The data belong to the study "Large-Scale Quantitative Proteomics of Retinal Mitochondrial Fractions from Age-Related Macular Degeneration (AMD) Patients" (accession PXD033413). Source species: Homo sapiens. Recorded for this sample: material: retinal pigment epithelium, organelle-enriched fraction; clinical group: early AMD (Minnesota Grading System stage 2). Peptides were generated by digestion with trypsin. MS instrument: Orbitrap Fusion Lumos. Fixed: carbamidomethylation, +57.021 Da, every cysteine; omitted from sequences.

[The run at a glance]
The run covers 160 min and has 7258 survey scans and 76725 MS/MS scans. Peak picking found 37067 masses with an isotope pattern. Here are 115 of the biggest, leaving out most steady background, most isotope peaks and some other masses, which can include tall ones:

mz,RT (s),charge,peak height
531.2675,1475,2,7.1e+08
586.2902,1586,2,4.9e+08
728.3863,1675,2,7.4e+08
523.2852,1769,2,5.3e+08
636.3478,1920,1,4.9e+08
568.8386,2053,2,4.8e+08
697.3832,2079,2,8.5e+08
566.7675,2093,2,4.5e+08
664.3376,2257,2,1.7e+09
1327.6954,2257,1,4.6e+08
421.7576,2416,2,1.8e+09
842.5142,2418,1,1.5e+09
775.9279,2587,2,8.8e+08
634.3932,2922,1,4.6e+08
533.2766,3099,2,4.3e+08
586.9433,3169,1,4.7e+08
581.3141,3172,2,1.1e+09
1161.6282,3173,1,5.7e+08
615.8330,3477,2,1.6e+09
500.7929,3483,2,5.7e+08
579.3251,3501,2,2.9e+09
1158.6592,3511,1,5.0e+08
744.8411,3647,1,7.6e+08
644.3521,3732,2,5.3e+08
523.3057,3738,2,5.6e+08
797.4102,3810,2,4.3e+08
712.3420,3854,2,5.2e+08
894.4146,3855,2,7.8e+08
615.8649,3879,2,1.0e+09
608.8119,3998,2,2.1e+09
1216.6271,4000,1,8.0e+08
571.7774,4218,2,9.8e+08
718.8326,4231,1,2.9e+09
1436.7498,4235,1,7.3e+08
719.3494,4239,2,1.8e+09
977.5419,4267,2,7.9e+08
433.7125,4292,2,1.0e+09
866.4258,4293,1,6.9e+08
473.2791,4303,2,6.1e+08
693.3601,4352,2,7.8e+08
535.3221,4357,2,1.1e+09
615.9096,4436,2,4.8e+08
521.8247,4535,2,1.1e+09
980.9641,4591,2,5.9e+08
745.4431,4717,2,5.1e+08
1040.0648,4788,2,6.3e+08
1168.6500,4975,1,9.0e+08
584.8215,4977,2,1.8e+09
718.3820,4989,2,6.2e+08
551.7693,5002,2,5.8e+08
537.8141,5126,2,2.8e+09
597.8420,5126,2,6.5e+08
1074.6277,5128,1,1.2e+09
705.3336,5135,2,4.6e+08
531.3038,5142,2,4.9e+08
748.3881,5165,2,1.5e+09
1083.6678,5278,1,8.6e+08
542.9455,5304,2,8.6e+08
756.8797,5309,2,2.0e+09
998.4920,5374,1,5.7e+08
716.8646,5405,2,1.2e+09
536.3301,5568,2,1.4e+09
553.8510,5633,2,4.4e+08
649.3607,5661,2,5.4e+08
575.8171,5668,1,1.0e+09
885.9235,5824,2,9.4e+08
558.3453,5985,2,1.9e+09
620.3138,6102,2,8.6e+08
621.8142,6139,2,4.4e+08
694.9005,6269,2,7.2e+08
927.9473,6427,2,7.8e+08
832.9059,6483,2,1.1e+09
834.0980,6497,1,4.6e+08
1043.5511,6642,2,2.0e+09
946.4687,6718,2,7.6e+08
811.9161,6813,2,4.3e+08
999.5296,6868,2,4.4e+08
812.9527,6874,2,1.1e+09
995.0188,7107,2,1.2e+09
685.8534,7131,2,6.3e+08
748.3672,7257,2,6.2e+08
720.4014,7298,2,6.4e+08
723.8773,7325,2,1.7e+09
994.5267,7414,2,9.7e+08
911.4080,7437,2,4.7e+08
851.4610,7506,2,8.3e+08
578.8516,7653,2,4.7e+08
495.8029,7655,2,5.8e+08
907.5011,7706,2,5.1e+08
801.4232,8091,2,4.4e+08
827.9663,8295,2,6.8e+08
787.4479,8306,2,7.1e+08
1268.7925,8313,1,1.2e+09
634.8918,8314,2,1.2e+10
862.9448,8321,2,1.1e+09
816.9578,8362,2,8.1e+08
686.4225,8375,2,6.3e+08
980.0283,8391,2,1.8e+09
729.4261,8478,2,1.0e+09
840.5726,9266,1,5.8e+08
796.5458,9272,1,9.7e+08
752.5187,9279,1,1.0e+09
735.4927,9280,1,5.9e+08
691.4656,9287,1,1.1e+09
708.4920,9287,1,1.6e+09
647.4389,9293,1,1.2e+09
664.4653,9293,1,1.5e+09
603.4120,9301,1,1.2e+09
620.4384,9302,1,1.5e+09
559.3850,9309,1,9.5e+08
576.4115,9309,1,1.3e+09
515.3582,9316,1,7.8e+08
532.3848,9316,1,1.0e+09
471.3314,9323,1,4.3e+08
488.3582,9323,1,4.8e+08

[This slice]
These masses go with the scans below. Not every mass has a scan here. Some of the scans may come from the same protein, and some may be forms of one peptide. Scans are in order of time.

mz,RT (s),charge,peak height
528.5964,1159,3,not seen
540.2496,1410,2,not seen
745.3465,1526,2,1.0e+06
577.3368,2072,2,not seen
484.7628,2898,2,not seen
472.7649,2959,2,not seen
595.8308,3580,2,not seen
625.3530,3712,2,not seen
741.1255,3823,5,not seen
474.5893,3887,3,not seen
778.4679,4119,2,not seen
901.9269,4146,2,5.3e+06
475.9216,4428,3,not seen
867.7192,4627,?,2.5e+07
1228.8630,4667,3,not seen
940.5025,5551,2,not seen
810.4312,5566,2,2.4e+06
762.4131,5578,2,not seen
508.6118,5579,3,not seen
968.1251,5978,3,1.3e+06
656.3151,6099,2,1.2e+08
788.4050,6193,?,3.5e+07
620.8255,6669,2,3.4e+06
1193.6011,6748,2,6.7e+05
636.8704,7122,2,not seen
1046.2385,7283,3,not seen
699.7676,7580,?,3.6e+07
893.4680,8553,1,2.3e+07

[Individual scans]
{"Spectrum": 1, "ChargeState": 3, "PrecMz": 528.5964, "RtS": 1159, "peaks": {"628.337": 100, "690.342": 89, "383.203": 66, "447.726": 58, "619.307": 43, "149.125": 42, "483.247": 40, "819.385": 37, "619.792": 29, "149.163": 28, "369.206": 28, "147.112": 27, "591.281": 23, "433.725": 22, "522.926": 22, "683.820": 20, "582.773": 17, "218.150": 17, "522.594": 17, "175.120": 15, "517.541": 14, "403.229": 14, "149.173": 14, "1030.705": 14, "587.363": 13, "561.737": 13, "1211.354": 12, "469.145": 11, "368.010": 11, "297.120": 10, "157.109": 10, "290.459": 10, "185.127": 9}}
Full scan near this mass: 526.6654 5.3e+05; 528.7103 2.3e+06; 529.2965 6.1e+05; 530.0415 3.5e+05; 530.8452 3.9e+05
Interpreted peaks: y1 +K at 147.112 | y2 +A at 218.150 | y4 +GQ at 403.229 | y6 +SE at 619.307 | y7 +A at 690.342 | y8 +E at 819.385 | b6 at 628.337 | b7++ +H at 383.203 | b8++ +E at 447.726 | b9++ +A at 483.247 | b11++ +SE at 591.281 | b12++ +G at 619.792 | b13++ +Q at 683.820 | b3-H2O++ at 175.120 | b11-NH3++ at 582.773 | precursor-H2O+++ at 522.594 | precursor-NH3+++ at 522.926
Candidates:
1) RPLSSSHEASEGQAK (confident)
Protein: Phosphatase and actin regulator 4 (PHACTR4, Q8IZ21)

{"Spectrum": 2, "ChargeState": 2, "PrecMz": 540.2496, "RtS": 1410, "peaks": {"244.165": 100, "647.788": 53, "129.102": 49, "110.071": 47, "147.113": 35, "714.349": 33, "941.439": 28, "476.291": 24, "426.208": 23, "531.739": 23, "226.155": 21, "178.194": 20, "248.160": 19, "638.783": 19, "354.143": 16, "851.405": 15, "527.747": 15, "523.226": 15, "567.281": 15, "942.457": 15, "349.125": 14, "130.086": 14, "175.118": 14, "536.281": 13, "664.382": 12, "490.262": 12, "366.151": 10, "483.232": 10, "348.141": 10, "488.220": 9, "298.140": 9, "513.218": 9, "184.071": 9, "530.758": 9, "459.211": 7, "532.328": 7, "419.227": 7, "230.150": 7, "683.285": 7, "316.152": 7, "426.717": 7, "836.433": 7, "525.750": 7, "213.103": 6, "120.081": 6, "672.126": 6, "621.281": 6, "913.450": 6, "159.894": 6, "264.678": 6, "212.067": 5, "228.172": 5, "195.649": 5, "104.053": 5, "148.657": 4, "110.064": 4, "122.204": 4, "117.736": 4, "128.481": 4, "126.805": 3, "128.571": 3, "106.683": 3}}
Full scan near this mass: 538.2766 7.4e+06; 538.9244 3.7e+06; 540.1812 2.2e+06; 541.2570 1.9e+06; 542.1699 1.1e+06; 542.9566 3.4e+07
Interpreted peaks: y1 +K at 147.113 | y2 +T at 248.160 | y5 +STM at 567.281 | y6 +F at 714.349 | y7 +H at 851.405 | y7++ at 426.208 | y8++ +N at 483.232 | b3 +NNH at 366.151 | b4 +F at 513.218 | y1-H2O at 129.102 | y1-NH3 at 130.086 | y2-H2O at 230.150 | b2-NH3 at 212.067 | b3-H2O at 348.141 | b3-NH3 at 349.125 | b6-H2O at 683.285 | precursor-NH3++ at 531.739 | immonium M at 104.053 | immonium H at 110.071 | immonium F at 120.081
Candidates:
1) NNHFSTMTK (confident)
Protein: Ubiquitin carboxyl-terminal hydrolase MINDY-1 (MINDY1, Q8N5J2) (or a close relative)

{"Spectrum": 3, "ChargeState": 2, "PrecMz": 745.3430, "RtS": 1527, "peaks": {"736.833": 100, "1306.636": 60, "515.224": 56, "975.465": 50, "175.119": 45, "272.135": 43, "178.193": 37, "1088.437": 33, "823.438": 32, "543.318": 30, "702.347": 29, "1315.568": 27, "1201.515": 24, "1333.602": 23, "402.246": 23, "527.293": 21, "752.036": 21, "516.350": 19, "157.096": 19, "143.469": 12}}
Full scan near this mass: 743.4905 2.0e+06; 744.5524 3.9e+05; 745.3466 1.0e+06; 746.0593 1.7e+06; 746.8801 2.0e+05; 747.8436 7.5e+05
Interpreted peaks: y1 +R at 175.119 | y3 +LN at 402.246 | y8 at 975.465 | b2 +RD at 272.135 | b4 +QD at 515.224 | b9 at 1088.437 | b10 +L at 1201.515 | b11 +N at 1315.568 | precursor-NH3++ at 736.833
Candidates:
1) RDQDNMQAELNR (confident)
Protein: Kinesin-1 heavy chain (KIF5B, P33176)

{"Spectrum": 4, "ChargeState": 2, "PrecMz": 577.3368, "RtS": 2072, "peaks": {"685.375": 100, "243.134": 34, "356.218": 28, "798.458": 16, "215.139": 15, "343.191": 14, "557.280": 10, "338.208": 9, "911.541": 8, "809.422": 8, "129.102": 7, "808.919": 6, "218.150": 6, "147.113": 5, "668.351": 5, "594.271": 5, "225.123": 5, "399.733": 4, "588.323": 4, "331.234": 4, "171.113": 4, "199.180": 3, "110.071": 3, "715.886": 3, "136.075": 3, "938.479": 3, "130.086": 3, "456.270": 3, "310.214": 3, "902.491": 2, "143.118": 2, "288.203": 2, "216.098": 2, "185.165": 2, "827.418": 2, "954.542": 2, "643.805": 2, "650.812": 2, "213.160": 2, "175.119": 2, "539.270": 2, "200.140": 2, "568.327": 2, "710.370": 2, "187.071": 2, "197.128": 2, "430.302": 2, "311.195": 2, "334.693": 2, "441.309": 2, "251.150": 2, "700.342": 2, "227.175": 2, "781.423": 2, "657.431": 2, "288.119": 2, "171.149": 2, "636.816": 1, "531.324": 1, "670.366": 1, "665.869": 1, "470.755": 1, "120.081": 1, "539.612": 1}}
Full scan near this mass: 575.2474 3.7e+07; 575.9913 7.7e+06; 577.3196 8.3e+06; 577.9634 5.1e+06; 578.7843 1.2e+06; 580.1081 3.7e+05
Interpreted peaks: y1 +K at 147.113 | y5 at 588.323 | y6 +P at 685.375 | y6++ at 343.191 | y7 +L at 798.458 | y7++ at 399.733 | y8 +L at 911.541 | y8++ at 456.270 | b2 +EL at 243.134 | b3 +L at 356.218 | y1-H2O at 129.102 | y1-NH3 at 130.086 | y6-NH3 at 668.351 | b2-H2O at 225.123 | b3-H2O at 338.208 | a2 at 215.139 | precursor-H2O++ at 568.327 | internal LL-CO at 199.180 | internal LL at 227.175 | internal PGNNR at 539.270
Candidates:
1) ELLLPGNNRK (confident)
Protein: Intercellular adhesion molecule 1 (ICAM1, P05362)

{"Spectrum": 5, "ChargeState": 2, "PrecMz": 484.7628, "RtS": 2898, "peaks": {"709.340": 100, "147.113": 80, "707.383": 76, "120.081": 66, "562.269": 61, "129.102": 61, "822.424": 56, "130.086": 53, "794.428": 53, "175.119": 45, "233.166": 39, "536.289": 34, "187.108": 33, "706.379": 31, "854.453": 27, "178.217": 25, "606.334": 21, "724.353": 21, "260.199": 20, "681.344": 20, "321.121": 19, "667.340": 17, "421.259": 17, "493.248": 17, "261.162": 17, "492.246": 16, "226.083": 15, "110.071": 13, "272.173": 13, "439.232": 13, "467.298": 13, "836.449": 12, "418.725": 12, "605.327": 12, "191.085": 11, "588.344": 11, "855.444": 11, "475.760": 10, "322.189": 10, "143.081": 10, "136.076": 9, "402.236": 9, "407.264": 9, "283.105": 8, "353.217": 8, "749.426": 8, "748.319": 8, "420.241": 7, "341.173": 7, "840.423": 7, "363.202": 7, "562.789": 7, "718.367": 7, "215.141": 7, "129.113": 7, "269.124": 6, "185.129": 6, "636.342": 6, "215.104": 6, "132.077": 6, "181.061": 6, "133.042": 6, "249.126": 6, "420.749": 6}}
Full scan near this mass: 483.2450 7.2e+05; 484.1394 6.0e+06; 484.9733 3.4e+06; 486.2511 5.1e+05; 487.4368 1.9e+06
Interpreted peaks: y1 +K at 147.113 | y2 +L at 260.199 | y3 +F at 407.264 | y6++ +RFE at 420.241 | b4 at 562.269 | b5 +F at 709.340 | b6 +L at 822.424 | y1-H2O at 129.102 | y1-NH3 at 130.086 | b2-NH3 at 269.124 | a5 at 681.344 | a6 at 794.428 | precursor-H2O++ at 475.760 | immonium F at 120.081 | immonium R at 129.113
Candidates:
1) ERFEFLK (fairly confident)
Protein: Cytoplasmic aconitate hydratase (ACO1, P21399)
Likely interfering peptide: IFTIESTR, charge 2, m/z 483.77; its peaks: y1 at 175.119 | b2 at 261.162 | y3 at 363.202 | y4 at 492.246 | y5 at 605.327 | y6 at 706.379

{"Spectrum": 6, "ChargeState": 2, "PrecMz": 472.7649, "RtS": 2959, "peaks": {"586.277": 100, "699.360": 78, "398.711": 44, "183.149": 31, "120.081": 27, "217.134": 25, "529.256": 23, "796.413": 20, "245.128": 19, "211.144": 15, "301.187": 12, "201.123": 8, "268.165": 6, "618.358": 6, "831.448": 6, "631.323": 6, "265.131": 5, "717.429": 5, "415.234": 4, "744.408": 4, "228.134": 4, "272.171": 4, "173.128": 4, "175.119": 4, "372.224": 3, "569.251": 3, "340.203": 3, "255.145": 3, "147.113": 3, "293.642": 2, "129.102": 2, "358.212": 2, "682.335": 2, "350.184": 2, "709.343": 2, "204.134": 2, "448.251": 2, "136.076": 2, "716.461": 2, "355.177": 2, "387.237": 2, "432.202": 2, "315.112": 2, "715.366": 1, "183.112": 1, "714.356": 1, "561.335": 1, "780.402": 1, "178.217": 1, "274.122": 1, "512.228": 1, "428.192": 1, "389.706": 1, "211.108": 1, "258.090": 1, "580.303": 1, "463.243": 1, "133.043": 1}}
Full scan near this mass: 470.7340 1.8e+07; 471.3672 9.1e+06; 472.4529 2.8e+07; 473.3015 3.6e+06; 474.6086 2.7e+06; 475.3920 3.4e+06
Interpreted peaks: y1 +K at 147.113 | y2 +G at 204.134 | y3 +P at 301.187 | y4 +A at 372.224 | y6 +CV at 631.323 | y7 +L at 744.408 | b2 +LS at 201.123 | y1-H2O at 129.102 | b2-H2O at 183.112 | b8-H2O at 780.402 | a2 at 173.128 | immonium C(cam) at 133.043
Candidates:
1) LSLCVAPGK (fairly confident)
Protein: Three-prime repair exonuclease 1 (TREX1, Q9NSU2)
Likely interfering peptide: FPLGPCPR, charge 2, m/z 472.24; its peaks: y1 at 175.119 | b2 at 245.128 | y2 at 272.171 | b3 at 358.212 | b4 at 415.234 | y3 at 432.202 | y4 at 529.256 | y5 at 586.277 | y6 at 699.360 | y7 at 796.413

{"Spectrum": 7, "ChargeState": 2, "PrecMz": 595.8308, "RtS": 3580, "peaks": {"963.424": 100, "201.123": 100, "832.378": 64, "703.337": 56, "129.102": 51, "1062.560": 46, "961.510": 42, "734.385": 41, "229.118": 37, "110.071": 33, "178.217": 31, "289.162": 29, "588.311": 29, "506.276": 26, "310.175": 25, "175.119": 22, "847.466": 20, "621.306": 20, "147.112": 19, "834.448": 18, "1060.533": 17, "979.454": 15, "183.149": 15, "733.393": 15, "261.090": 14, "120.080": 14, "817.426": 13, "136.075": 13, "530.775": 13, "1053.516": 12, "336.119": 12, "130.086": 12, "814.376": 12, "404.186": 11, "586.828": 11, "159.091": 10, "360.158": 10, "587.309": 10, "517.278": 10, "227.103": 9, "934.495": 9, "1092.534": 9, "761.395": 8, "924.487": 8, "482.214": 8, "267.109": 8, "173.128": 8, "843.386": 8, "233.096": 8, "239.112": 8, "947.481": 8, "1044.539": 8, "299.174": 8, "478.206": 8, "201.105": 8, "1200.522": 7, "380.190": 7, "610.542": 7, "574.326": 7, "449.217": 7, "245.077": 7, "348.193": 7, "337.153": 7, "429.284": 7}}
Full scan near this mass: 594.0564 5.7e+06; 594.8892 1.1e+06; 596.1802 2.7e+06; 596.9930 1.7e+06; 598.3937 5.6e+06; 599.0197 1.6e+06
Interpreted peaks: y1 +R at 175.119 | y4 +SML at 506.276 | y5 +D at 621.306 | y6 +I at 734.385 | y7 +I at 847.466 | y8 +N at 961.510 | y9 +T at 1062.560 | y9-H2O at 1044.539 | precursor-H2O++ at 586.828 | precursor-NH3++ at 587.309
Candidates:
1) KTNIIDSMLR (confident)
Protein: Retinal guanylyl cyclase 1 (GUCY2D, Q02846) (or a close relative)
Likely interfering peptide: DIMEDAIDNR, charge 2, m/z 596.27; its peaks: b2 at 229.118 | y2 at 289.162 | b3 at 360.158 | y3 at 404.186 | y5 at 588.311 | y6 at 703.337 | y7 at 832.378 | y8 at 963.424

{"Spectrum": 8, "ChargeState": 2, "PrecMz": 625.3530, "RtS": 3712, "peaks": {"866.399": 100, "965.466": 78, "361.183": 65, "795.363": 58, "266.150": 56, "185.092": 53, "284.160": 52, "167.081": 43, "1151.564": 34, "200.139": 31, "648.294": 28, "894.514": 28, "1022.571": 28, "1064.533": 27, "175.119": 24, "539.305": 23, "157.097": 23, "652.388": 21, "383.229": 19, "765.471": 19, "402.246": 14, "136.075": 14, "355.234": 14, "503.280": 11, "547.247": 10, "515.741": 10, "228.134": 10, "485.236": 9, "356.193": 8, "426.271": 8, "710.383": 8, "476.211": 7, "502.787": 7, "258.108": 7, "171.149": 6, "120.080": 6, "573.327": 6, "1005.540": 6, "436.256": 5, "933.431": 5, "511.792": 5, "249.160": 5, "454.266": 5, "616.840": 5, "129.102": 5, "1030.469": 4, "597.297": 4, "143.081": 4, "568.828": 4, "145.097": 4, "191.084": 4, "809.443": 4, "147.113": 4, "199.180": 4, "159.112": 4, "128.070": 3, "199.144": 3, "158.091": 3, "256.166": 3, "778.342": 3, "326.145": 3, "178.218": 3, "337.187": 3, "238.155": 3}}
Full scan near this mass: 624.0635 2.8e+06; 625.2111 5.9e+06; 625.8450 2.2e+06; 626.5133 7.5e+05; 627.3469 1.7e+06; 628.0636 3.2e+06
Interpreted peaks: y1 +R at 175.119 | y4 +GAV at 402.246 | y5 +H at 539.305 | y6 +L at 652.388 | y7 +I at 765.471 | y8 +E at 894.514 | y9 +Q at 1022.571 | y9++ at 511.792 | b2 +NL at 228.134 | b3 +Q at 356.193 | b4 +E at 485.236 | y1-NH3 at 158.091 | y9-NH3 at 1005.540 | y9-H2O++ at 502.787 | y9-NH3++ at 503.280 | a2 at 200.139 | precursor-NH3++ at 616.840
Candidates:
1) NLQEILHGAVR (confident)
Protein: Epidermal growth factor receptor (EGFR, P00533)

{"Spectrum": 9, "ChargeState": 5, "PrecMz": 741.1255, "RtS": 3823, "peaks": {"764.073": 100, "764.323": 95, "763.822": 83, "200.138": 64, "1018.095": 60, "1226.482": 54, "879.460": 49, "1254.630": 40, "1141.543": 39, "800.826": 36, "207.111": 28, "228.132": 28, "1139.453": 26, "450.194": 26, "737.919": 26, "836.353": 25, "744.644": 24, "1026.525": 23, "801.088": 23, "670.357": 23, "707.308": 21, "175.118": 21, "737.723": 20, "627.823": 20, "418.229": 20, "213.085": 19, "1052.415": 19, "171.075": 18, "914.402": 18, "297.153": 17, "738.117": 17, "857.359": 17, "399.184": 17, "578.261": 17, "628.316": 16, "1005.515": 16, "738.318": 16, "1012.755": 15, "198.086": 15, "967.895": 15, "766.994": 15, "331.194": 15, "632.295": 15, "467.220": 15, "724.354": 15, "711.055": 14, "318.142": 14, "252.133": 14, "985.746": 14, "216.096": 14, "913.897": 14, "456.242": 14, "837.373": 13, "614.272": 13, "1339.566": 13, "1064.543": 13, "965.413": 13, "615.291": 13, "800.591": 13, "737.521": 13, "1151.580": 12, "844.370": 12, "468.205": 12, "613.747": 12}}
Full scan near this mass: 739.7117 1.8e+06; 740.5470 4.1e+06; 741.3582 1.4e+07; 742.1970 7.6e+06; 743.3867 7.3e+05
Interpreted peaks: y1 +R at 175.118 | y4 +CKD at 578.261 | y5 +E at 707.308 | y6 +E at 836.353 | y8 +SE at 1052.415 | y9 +S at 1139.453 | y10 +S at 1226.482 | y10++ at 613.747 | y11 +L at 1339.566 | y16++ at 967.895 | y19+++ +HQV at 766.994 | y25+++ at 985.746 | y26+++ +P at 1018.095 | b2 +QS at 216.096 | b2-H2O at 198.086 | b3-H2O at 297.153 | b4-NH3 at 399.184 | b6-H2O at 632.295 | b8-H2O at 844.370 | precursor-H2O^5 at 737.521 | precursor-H2O^5 M+1 at 737.723 | precursor-H2O^5 M+2 at 737.919 | precursor-H2O^5 M+3 at 738.117
Candidates:
1) QSVTSFPDADAFHHQVHDDDLLSSSEEECKDR (fairly confident)
Protein: Emerin (EMD, P50402)

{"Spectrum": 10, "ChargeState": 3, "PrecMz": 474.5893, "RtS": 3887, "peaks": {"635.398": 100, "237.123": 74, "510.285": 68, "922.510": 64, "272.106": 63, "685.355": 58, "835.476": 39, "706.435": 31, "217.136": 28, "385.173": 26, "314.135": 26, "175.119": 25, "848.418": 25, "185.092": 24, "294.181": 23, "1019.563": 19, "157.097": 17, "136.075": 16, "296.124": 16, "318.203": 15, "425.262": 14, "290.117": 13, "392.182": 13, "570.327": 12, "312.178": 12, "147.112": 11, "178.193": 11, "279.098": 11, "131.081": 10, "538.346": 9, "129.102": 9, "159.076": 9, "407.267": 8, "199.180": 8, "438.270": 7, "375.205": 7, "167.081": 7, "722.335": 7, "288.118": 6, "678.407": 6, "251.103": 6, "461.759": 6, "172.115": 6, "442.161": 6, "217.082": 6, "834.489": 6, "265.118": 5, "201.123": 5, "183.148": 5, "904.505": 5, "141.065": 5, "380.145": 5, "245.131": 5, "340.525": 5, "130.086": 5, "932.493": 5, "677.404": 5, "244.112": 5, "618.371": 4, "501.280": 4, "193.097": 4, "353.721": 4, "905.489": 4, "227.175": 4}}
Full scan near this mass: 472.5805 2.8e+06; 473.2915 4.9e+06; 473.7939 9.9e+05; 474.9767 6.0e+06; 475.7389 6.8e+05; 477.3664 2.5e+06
Interpreted peaks: y1 +R at 175.119 | y2 +H at 312.178 | y3 +L at 425.262 | y4 +L at 538.346 | y5 +P at 635.398 | y5++ at 318.203 | y6 +A at 706.435 | y6++ at 353.721 | y7 +E at 835.476 | y8 +S at 922.510 | y8++ at 461.759 | y9 +P at 1019.563 | y9++ at 510.285 | b2 +GT at 159.076 | b3 +M at 290.117 | y5-NH3 at 618.371 | y8-H2O at 904.505 | y8-NH3 at 905.489 | y9-H2O++ at 501.280 | b2-H2O at 141.065 | b3-H2O at 272.106 | a2 at 131.081 | internal PS-CO at 157.097 | internal PS-H2O at 167.081 | internal PS at 185.092 | internal LL-CO at 199.180 | internal SE at 217.082 | internal MI-CO at 217.136 | internal LL at 227.175 | internal MI at 245.131 | internal SEA at 288.118 | internal PSE-H2O at 296.124 | internal PSE at 314.135 | internal PSEA at 385.173
Candidates:
1) GTMIPSEAPLLHR (confident)
Protein: Large ribosomal subunit protein uL24m (MRPL24, Q96A35)
Likely interfering peptide: TYDYLFK, charge 2, m/z 475.24; its peaks: y1 at 147.112 | b2 at 265.118 | y2 at 294.181 | b3 at 380.145 | y3 at 407.267 | y4 at 570.327 | y5 at 685.355 | y6 at 848.418

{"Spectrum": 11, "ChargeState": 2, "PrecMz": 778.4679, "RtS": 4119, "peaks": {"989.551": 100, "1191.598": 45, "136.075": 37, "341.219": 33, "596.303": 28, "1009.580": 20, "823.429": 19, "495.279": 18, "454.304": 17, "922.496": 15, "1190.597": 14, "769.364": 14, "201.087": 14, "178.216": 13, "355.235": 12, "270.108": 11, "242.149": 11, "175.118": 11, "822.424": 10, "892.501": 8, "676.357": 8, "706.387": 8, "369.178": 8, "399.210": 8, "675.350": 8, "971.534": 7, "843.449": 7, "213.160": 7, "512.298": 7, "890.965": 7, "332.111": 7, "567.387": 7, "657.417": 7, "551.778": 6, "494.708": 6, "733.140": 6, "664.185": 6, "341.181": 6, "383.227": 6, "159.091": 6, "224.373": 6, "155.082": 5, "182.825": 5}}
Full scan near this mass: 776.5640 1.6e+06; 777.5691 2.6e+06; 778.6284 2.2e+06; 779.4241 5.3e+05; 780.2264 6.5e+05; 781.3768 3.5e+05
Interpreted peaks: y8 at 892.501 | y9 +P at 989.551 | y9++ at 495.279 | b2 +VL at 213.160 | b3 +Q at 341.219 | b4 +L at 454.304 | b5 +L at 567.387 | internal LQL at 355.235
Candidates:
1) VLQLLPPGQVQVHK (fairly confident)
Protein: V-type proton ATPase 116 kDa subunit a 3 (TCIRG1, Q13488)

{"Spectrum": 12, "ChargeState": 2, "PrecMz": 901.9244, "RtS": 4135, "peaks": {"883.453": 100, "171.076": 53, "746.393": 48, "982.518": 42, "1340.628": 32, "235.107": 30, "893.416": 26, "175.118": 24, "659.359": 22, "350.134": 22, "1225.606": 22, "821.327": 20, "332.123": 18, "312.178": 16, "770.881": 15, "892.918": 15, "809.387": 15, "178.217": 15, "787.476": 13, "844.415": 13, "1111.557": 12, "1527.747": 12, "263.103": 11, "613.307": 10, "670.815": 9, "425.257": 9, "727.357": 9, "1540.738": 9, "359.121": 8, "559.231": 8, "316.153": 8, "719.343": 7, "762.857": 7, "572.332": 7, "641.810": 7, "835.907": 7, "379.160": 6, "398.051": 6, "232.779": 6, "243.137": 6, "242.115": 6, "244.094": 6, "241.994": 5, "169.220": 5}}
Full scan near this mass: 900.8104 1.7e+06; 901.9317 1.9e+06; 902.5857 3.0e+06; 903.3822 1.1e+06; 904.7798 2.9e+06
Interpreted peaks: y1 +R at 175.118 | y2 +H at 312.178 | y3 +I at 425.257 | y4 +F at 572.332 | y5 +S at 659.359 | y6 +S at 746.393 | y7 +H at 883.453 | y8 +V at 982.518 | y9 +E at 1111.557 | y10 +N at 1225.606 | y10++ at 613.307 | y11 +D at 1340.628 | y11++ at 670.815 | y12++ +L at 727.357 | y13 +S at 1540.738 | y13++ at 770.881 | y14++ +F at 844.415 | b2 +DF at 263.103 | b3 +S at 350.134 | b7 at 821.327 | y14-NH3++ at 835.907 | b3-H2O at 332.123 | a2 at 235.107 | precursor-H2O++ at 892.918 | precursor-NH3++ at 893.416 | internal NE at 244.094 | internal DNE at 359.121
Candidates:
1) DFSLDNEVHSSFIHR (confident)
Protein: Bone morphogenetic protein 7 (BMP7, P18075)

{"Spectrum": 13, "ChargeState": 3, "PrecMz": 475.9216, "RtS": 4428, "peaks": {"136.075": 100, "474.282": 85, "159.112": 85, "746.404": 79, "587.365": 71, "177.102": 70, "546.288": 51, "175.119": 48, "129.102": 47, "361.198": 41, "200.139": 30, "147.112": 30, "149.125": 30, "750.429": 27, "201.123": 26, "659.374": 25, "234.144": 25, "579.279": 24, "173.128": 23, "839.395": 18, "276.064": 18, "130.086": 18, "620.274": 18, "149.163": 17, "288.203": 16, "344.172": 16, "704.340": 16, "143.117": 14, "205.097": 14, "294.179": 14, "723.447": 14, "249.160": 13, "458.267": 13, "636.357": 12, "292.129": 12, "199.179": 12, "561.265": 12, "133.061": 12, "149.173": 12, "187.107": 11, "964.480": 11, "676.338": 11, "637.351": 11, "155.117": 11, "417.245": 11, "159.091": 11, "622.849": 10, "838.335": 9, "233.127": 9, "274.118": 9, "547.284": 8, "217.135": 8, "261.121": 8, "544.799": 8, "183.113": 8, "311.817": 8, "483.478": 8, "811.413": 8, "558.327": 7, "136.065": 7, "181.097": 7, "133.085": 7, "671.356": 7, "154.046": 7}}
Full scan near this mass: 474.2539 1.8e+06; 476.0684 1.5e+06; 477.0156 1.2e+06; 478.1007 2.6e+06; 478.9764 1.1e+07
Interpreted peaks: y1 +R at 175.119 | y2 +W at 361.198 | y3 +I at 474.282 | y4 +I at 587.365 | y5 +Y at 750.429 | b2 +AK at 200.139 | b5 +YDT at 579.279 | b6 +P at 676.338 | b7 +Y at 839.395 | y2-NH3 at 344.172 | b2-NH3 at 183.113 | b5-H2O at 561.265 | immonium Y at 136.075 | immonium W at 159.091
Candidates:
1) AKYDTPYIIWR (confident)
Protein: GRAM domain-containing protein 4 (GRAMD4, Q6IC98)
Likely interfering peptide: GFSLEELR, charge 2, m/z 475.75; its peaks: b2 at 205.097 | y2 at 288.203 | b3 at 292.129 | y3 at 417.245 | y4 at 546.288 | y5 at 659.374 | y6 at 746.404

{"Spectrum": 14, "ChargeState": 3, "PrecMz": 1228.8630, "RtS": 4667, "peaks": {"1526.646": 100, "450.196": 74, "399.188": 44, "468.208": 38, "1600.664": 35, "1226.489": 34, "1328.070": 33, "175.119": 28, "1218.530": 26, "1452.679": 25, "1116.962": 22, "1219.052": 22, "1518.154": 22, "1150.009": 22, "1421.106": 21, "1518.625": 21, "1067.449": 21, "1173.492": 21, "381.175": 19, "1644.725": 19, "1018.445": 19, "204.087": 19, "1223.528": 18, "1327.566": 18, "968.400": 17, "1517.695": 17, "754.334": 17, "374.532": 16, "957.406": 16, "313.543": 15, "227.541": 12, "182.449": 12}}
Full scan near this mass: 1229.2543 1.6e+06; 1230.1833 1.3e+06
Interpreted peaks: y1 +R at 175.119 | y10 at 1226.489 | y12 +LL at 1452.679 | y19++ at 1150.009 | y20++ +H at 1218.530 | y22++ +AF at 1327.566 | y26++ at 1526.646 | b4 at 399.188 | b20++ at 1116.962 | b21++ +L at 1173.492 | y26-NH3++ at 1518.154 | b4-H2O at 381.175 | b5-H2O at 468.208 | y22++ M+1 at 1328.070
Candidates:
1) [Gln->pyro-Glu]-QSVTSFPDADAFHHQVHDDDLLSSSEEECKDR (fairly confident)
Protein: Emerin (EMD, P50402)

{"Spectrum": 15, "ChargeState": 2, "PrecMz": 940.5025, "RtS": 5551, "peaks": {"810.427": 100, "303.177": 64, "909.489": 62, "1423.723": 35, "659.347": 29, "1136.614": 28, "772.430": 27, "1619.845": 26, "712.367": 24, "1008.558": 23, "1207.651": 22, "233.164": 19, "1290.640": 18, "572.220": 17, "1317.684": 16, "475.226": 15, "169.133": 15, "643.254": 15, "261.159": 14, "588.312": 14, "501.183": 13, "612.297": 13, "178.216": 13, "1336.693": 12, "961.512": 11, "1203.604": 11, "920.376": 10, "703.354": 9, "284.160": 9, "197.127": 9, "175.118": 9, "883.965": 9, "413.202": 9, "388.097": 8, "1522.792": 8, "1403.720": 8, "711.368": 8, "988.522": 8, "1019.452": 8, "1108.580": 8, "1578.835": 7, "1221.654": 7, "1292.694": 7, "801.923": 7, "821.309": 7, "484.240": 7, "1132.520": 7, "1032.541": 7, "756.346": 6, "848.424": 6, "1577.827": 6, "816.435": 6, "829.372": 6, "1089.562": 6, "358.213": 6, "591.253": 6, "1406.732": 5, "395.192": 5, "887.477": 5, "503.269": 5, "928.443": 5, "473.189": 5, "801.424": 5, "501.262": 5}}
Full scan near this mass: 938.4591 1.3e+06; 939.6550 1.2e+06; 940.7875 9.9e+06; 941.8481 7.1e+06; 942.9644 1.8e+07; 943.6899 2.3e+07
Interpreted peaks: y1 +R at 175.118 | y2 +Q at 303.177 | y4 +GD at 475.226 | y5 +L at 588.312 | y6 +A at 659.347 | y7 +L at 772.430 | y8 +H at 909.489 | y9 +V at 1008.558 | y10 +Q at 1136.614 | y11 +A at 1207.651 | y12 +E at 1336.693 | y13 +S at 1423.723 | y13++ at 712.367 | y14 +V at 1522.792 | y15 +P at 1619.845 | y15++ at 810.427 | y16++ +F at 883.965 | b2 +LF at 261.159 | b3 +P at 358.213 | b10 at 1108.580 | b11 +L at 1221.654 | b12 +A at 1292.694 | b15 +LGD at 1577.827 | y13-H2O++ at 703.354 | y15-H2O++ at 801.424 | a2 at 233.164 | internal PV-CO at 169.133 | internal PV at 197.127 | internal PVS at 284.160 | internal PVSE at 413.202 | internal PVSEA at 484.240 | internal PVSEAQ at 612.297 | y15-H2O++ M+1 at 801.923 | b15 M+1 at 1578.835
Candidates:
1) LFPVSEAQVHLALGDQR (confident)
Protein: Intercellular adhesion molecule 1 (ICAM1, P05362)

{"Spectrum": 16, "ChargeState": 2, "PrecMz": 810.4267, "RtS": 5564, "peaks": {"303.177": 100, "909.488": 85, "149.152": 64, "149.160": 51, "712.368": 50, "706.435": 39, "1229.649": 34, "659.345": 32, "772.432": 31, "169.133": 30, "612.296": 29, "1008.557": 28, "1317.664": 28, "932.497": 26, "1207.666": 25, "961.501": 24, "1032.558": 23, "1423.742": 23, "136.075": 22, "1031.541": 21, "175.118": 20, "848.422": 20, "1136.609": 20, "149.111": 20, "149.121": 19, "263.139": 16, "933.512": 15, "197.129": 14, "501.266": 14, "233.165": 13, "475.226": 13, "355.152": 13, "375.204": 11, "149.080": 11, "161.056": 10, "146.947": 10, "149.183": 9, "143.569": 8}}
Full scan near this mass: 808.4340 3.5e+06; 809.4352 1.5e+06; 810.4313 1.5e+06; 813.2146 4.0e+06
Relative to scan 15, this peptide measures about 260.15 Da lighter. The peaks in common include scan 15's y6, y7, y8, y9, y10, y11, y13 and y13++. Moved by the same mass: that scan's b10 to 848.422 (b8 here), b11 to 961.501 (b9 here), b12 to 1032.558 (b10 here), b15 to 1317.664 (b13 here).
Interpreted peaks: y1 +R at 175.118 | y2 +Q at 303.177 | y4 +GD at 475.226 | y6 +AL at 659.345 | y7 +L at 772.432 | y8 +H at 909.488 | y9 +V at 1008.557 | y10 +Q at 1136.609 | y11 +A at 1207.666 | y13 +SE at 1423.742 | y13++ at 712.368 | b2 +PV at 197.129 | b6 at 612.296 | b8 +VH at 848.422 | b9 +L at 961.501 | b10 +A at 1032.558 | b13 +LGD at 1317.664 | a2 at 169.133 | a9 at 933.512
Candidates:
1) PVSEAQVHLALGDQR (confident)
Protein: Intercellular adhesion molecule 1 (ICAM1, P05362)

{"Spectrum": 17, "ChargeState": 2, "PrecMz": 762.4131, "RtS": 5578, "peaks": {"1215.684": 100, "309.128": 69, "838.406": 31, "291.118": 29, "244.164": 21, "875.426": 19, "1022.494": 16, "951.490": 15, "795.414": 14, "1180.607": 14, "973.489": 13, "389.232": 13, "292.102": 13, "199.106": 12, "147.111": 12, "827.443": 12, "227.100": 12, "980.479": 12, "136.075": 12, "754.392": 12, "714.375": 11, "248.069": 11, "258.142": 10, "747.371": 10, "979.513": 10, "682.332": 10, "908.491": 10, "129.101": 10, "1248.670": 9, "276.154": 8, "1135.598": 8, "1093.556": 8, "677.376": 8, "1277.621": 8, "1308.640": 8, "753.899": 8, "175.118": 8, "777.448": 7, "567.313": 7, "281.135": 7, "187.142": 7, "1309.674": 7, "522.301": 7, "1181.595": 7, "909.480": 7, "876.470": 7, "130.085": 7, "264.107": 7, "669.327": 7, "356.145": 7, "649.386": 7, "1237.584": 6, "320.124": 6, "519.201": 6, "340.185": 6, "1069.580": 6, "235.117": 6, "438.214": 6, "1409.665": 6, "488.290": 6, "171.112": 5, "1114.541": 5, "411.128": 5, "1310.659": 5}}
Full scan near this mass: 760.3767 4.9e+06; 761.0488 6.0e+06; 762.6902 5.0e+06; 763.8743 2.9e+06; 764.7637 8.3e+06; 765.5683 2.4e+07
Interpreted peaks: y1 +K at 147.111 | y2 +E at 276.154 | y3 +L at 389.232 | y5 +FL at 649.386 | y6 +Q at 777.448 | y10 at 1215.684 | b3 +NGH at 309.128 | b7 at 747.371 | b8 +Q at 875.426 | b8++ at 438.214 | b9 +F at 1022.494 | b11 +LL at 1248.670 | y1-H2O at 129.101 | y1-NH3 at 130.085 | y2-H2O at 258.142 | b3-H2O at 291.118 | b3-NH3 at 292.102 | a3 at 281.135 | precursor-NH3++ at 753.899 | internal PE-CO at 199.106 | internal PE at 227.100 | internal HP at 235.117 | internal PEI at 340.185 | internal PEIVQF at 714.375
Candidates:
1) NGHPEIVQFLLEK (confident)
Protein: NAD-capped RNA hydrolase NUDT12 (NUDT12, Q9BQG2)

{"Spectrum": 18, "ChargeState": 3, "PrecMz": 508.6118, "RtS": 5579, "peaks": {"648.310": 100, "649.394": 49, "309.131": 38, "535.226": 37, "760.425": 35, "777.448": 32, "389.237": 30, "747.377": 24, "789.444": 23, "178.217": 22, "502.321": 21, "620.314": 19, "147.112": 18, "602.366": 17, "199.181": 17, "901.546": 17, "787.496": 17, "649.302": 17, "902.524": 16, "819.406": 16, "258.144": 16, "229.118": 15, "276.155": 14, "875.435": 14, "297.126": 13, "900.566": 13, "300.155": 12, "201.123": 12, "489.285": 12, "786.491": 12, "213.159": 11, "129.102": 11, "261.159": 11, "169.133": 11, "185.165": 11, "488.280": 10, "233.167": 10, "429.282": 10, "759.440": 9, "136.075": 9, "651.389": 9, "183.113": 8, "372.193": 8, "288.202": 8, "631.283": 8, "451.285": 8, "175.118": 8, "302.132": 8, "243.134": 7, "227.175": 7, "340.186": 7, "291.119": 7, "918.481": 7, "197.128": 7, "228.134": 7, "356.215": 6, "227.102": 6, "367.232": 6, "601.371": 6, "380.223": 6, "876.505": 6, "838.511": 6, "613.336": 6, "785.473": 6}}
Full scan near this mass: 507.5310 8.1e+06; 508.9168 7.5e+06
The same neutral mass as scan 17, in a different charge state and at about the same time. Shared peaks include that scan's b3, b7, b8, y1, y2, y3, y5 and y6.
Interpreted peaks: y1 +K at 147.112 | y2 +E at 276.155 | y3 +L at 389.237 | y4 +L at 502.321 | y5 +F at 649.394 | y6 +Q at 777.448 | y7 +V at 876.505 | b3 +NGH at 309.131 | b5 +PE at 535.226 | b6 +I at 648.310 | b7 +V at 747.377 | b8 +Q at 875.435 | y1-H2O at 129.102 | y2-H2O at 258.144 | y6-H2O at 759.440 | y6-NH3 at 760.425 | y6-H2O++ at 380.223 | b3-H2O at 291.119 | b6-NH3 at 631.283 | a6 at 620.314 | internal IV-CO at 185.165 | internal LL-CO at 199.181 | internal IV at 213.159 | internal PE at 227.102 | internal LL at 227.175 | internal VQ at 228.134 | internal EI at 243.134 | internal FL at 261.159 | internal PEI at 340.186 | internal LLE at 356.215
Candidates:
1) NGHPEIVQFLLEK (confident)
Protein: NAD-capped RNA hydrolase NUDT12 (NUDT12, Q9BQG2)

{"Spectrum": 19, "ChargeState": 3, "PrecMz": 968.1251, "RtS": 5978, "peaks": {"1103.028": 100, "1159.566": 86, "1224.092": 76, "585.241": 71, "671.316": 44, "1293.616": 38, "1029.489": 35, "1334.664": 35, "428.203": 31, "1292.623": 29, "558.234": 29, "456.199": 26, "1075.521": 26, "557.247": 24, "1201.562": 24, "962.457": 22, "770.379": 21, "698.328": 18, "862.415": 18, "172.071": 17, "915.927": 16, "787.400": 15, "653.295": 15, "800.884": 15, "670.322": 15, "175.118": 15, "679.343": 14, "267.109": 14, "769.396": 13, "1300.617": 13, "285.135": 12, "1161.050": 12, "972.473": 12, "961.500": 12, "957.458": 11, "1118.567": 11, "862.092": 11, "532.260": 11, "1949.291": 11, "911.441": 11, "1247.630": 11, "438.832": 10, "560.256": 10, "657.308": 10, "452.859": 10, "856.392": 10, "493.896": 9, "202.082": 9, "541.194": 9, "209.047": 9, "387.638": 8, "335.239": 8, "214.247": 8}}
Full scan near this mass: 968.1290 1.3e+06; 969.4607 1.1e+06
Interpreted peaks: y1 +R at 175.118 | y4 +NGW at 532.260 | y10 at 1201.562 | y11++ +R at 679.343 | y13++ +NE at 800.884 | y15++ +TE at 915.927 | y16++ +L at 972.473 | y17++ +N at 1029.489 | y18++ +F at 1103.028 | y19++ +I at 1159.566 | y20++ +E at 1224.092 | y21++ +H at 1292.623 | b2 +GN at 172.071 | b4 +FH at 456.199 | b5 +E at 585.241 | b6 +I at 698.328 | y14-H2O++ at 856.392 | a4 at 428.203 | a5 at 557.247 | precursor-NH3+++ at 962.457 | internal HE at 267.109 | internal FH at 285.135 | internal PLAVCE at 670.322
Candidates:
1) GNFHEIFNLTENERPLAVCENGWR (confident)
Protein: GRAM domain-containing protein 4 (GRAMD4, Q6IC98)

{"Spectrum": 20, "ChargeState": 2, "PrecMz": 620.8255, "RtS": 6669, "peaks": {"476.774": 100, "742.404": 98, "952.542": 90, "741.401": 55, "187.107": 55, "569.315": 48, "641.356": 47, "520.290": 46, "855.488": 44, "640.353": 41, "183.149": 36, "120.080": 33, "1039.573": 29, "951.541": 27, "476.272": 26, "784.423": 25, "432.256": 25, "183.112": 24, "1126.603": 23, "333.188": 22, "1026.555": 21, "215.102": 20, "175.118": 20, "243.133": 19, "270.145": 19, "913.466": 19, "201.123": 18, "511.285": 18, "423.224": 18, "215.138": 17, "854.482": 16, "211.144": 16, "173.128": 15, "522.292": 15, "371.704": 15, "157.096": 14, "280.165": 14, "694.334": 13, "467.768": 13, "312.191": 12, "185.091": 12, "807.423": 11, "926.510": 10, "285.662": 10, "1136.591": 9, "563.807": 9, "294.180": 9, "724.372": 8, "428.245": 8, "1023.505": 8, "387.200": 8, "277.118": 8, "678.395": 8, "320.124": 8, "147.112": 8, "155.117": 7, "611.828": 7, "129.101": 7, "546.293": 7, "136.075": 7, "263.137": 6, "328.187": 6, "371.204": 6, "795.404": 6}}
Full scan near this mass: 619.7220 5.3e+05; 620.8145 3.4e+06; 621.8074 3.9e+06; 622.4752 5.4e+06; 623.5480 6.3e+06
Interpreted peaks: y1 +K at 147.112 | y3 +FE at 423.224 | y4 +V at 522.292 | y6 +YV at 784.423 | y7 +E at 913.466 | y8 +L at 1026.555 | b2 +DV at 215.102 | b3 +L at 328.187 | y1-H2O at 129.101 | a2 at 187.107 | immonium F at 120.080 | immonium Y at 136.075
Candidates:
1) DVLEYVVFEK (confident)
Protein: Large ribosomal subunit protein mL45 (MRPL45, Q9BRJ2)

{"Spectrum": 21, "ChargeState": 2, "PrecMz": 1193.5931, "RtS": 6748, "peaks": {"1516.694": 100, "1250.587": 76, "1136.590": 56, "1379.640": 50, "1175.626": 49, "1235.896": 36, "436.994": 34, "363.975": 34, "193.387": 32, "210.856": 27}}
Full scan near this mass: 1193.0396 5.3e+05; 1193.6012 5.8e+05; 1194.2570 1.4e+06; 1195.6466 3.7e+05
Interpreted peaks: y12 at 1250.587 | y13 +E at 1379.640 | y14 +H at 1516.694 | b10 at 1136.590
Candidates:
1) EISLLNSIHENFSQAMASPAAR (tentative)
Protein: Coiled-coil domain-containing protein 93 (CCDC93, Q567U6), if the peptide is right

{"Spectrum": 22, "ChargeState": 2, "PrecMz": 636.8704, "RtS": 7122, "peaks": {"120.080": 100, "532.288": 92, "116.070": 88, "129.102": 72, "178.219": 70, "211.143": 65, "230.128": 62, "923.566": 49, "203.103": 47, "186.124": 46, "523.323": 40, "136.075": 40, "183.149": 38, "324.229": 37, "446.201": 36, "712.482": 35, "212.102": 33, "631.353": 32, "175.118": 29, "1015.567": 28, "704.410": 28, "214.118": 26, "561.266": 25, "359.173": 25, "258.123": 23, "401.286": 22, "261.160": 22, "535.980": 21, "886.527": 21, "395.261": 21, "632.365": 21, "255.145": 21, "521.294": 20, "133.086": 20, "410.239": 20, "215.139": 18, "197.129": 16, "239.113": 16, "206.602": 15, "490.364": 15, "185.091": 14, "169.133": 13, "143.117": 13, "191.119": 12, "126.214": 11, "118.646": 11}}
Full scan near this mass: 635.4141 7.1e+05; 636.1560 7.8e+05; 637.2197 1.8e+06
Interpreted peaks: y1 +P at 116.070 | y2 +S at 203.103 | y5 +PNF at 561.266 | b2 +FL at 261.160 | b6 at 712.482 | b8 +PN at 923.566 | y2-H2O at 185.091 | y4-H2O at 446.201 | internal PII at 324.229 | internal PNF at 359.173 | immonium F at 120.080
Candidates:
1) FLKPIIPNFSP (confident)
Protein: Protocadherin beta-16 (PCDHB16, Q9NRJ7)

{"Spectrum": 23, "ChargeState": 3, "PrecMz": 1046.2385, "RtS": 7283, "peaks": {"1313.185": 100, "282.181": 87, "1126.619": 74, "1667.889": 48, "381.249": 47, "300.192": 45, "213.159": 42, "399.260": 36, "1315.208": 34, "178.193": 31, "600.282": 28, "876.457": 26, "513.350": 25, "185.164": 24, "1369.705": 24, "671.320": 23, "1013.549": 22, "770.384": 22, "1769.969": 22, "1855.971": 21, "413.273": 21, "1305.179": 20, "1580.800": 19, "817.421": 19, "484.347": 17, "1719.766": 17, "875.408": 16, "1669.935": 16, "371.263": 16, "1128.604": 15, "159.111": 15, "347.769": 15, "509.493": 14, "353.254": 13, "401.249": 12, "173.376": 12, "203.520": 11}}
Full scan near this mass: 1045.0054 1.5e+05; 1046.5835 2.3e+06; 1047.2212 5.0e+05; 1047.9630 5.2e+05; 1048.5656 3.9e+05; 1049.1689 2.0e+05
Interpreted peaks: y7 at 817.421 | y10 +PLV at 1126.619 | y15 at 1667.889 | y17 +ST at 1855.971 | y19++ +AV at 1013.549 | y26++ at 1313.185 | y27++ +L at 1369.705 | b2 +VL at 213.159 | b3 +S at 300.192 | b4 +V at 399.260 | y16-NH3++ at 876.457 | b3-H2O at 282.181 | b4-H2O at 381.249 | a2 at 185.164 | a4 at 371.263 | internal LSVL at 413.273
Candidates:
1) VLSVLPGSGMGIAVSTPSTQKPLVFGAMVHR (fairly confident)
Protein: GRAM domain-containing protein 4 (GRAMD4, Q6IC98)

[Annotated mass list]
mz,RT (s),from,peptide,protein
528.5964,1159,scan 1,RPLSSSHEASEGQAK,PHACTR4
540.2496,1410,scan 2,NNHFSTMTK,MINDY1 (or a close relative)
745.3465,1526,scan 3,RDQDNMQAELNR,KIF5B
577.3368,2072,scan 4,ELLLPGNNRK,ICAM1
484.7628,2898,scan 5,ERFEFLK,ACO1
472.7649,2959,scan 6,LSLCVAPGK,TREX1
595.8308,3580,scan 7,KTNIIDSMLR,GUCY2D (or a close relative)
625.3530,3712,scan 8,NLQEILHGAVR,EGFR
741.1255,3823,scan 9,QSVTSFPDADAFHHQVHDDDLLSSSEEECKDR,EMD
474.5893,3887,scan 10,GTMIPSEAPLLHR,MRPL24
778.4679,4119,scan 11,VLQLLPPGQVQVHK,TCIRG1
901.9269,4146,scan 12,DFSLDNEVHSSFIHR,BMP7
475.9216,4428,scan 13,AKYDTPYIIWR,GRAMD4
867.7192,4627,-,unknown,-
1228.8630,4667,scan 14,[Gln->pyro-Glu]-QSVTSFPDADAFHHQVHDDDLLSSSEEECKDR,EMD
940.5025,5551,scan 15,LFPVSEAQVHLALGDQR,ICAM1
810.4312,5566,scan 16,PVSEAQVHLALGDQR,ICAM1
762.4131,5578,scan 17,NGHPEIVQFLLEK,NUDT12
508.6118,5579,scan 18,NGHPEIVQFLLEK,NUDT12
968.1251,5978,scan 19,GNFHEIFNLTENERPLAVCENGWR,GRAMD4
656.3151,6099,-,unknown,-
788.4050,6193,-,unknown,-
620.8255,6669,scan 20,DVLEYVVFEK,MRPL45
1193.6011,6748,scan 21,EISLLNSIHENFSQAMASPAAR (uncertain),"CCDC93, if the peptide is right"
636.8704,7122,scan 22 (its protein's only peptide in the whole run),FLKPIIPNFSP,PCDHB16 (rests on one peptide)
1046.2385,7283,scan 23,VLSVLPGSGMGIAVSTPSTQKPLVFGAMVHR,GRAMD4
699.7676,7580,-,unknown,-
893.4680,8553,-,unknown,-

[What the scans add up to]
- Scans 4, 15 and 16: 3 peptides of Intercellular adhesion molecule 1 (ICAM1, P05362). These scans cover residues 68-77 and 242-258 of its 532 residues.
- Scans 13, 19 and 23: 3 peptides of GRAM domain-containing protein 4 (GRAMD4, Q6IC98). These scans cover residues 384-394, 445-468 and 524-554 of its 578 residues.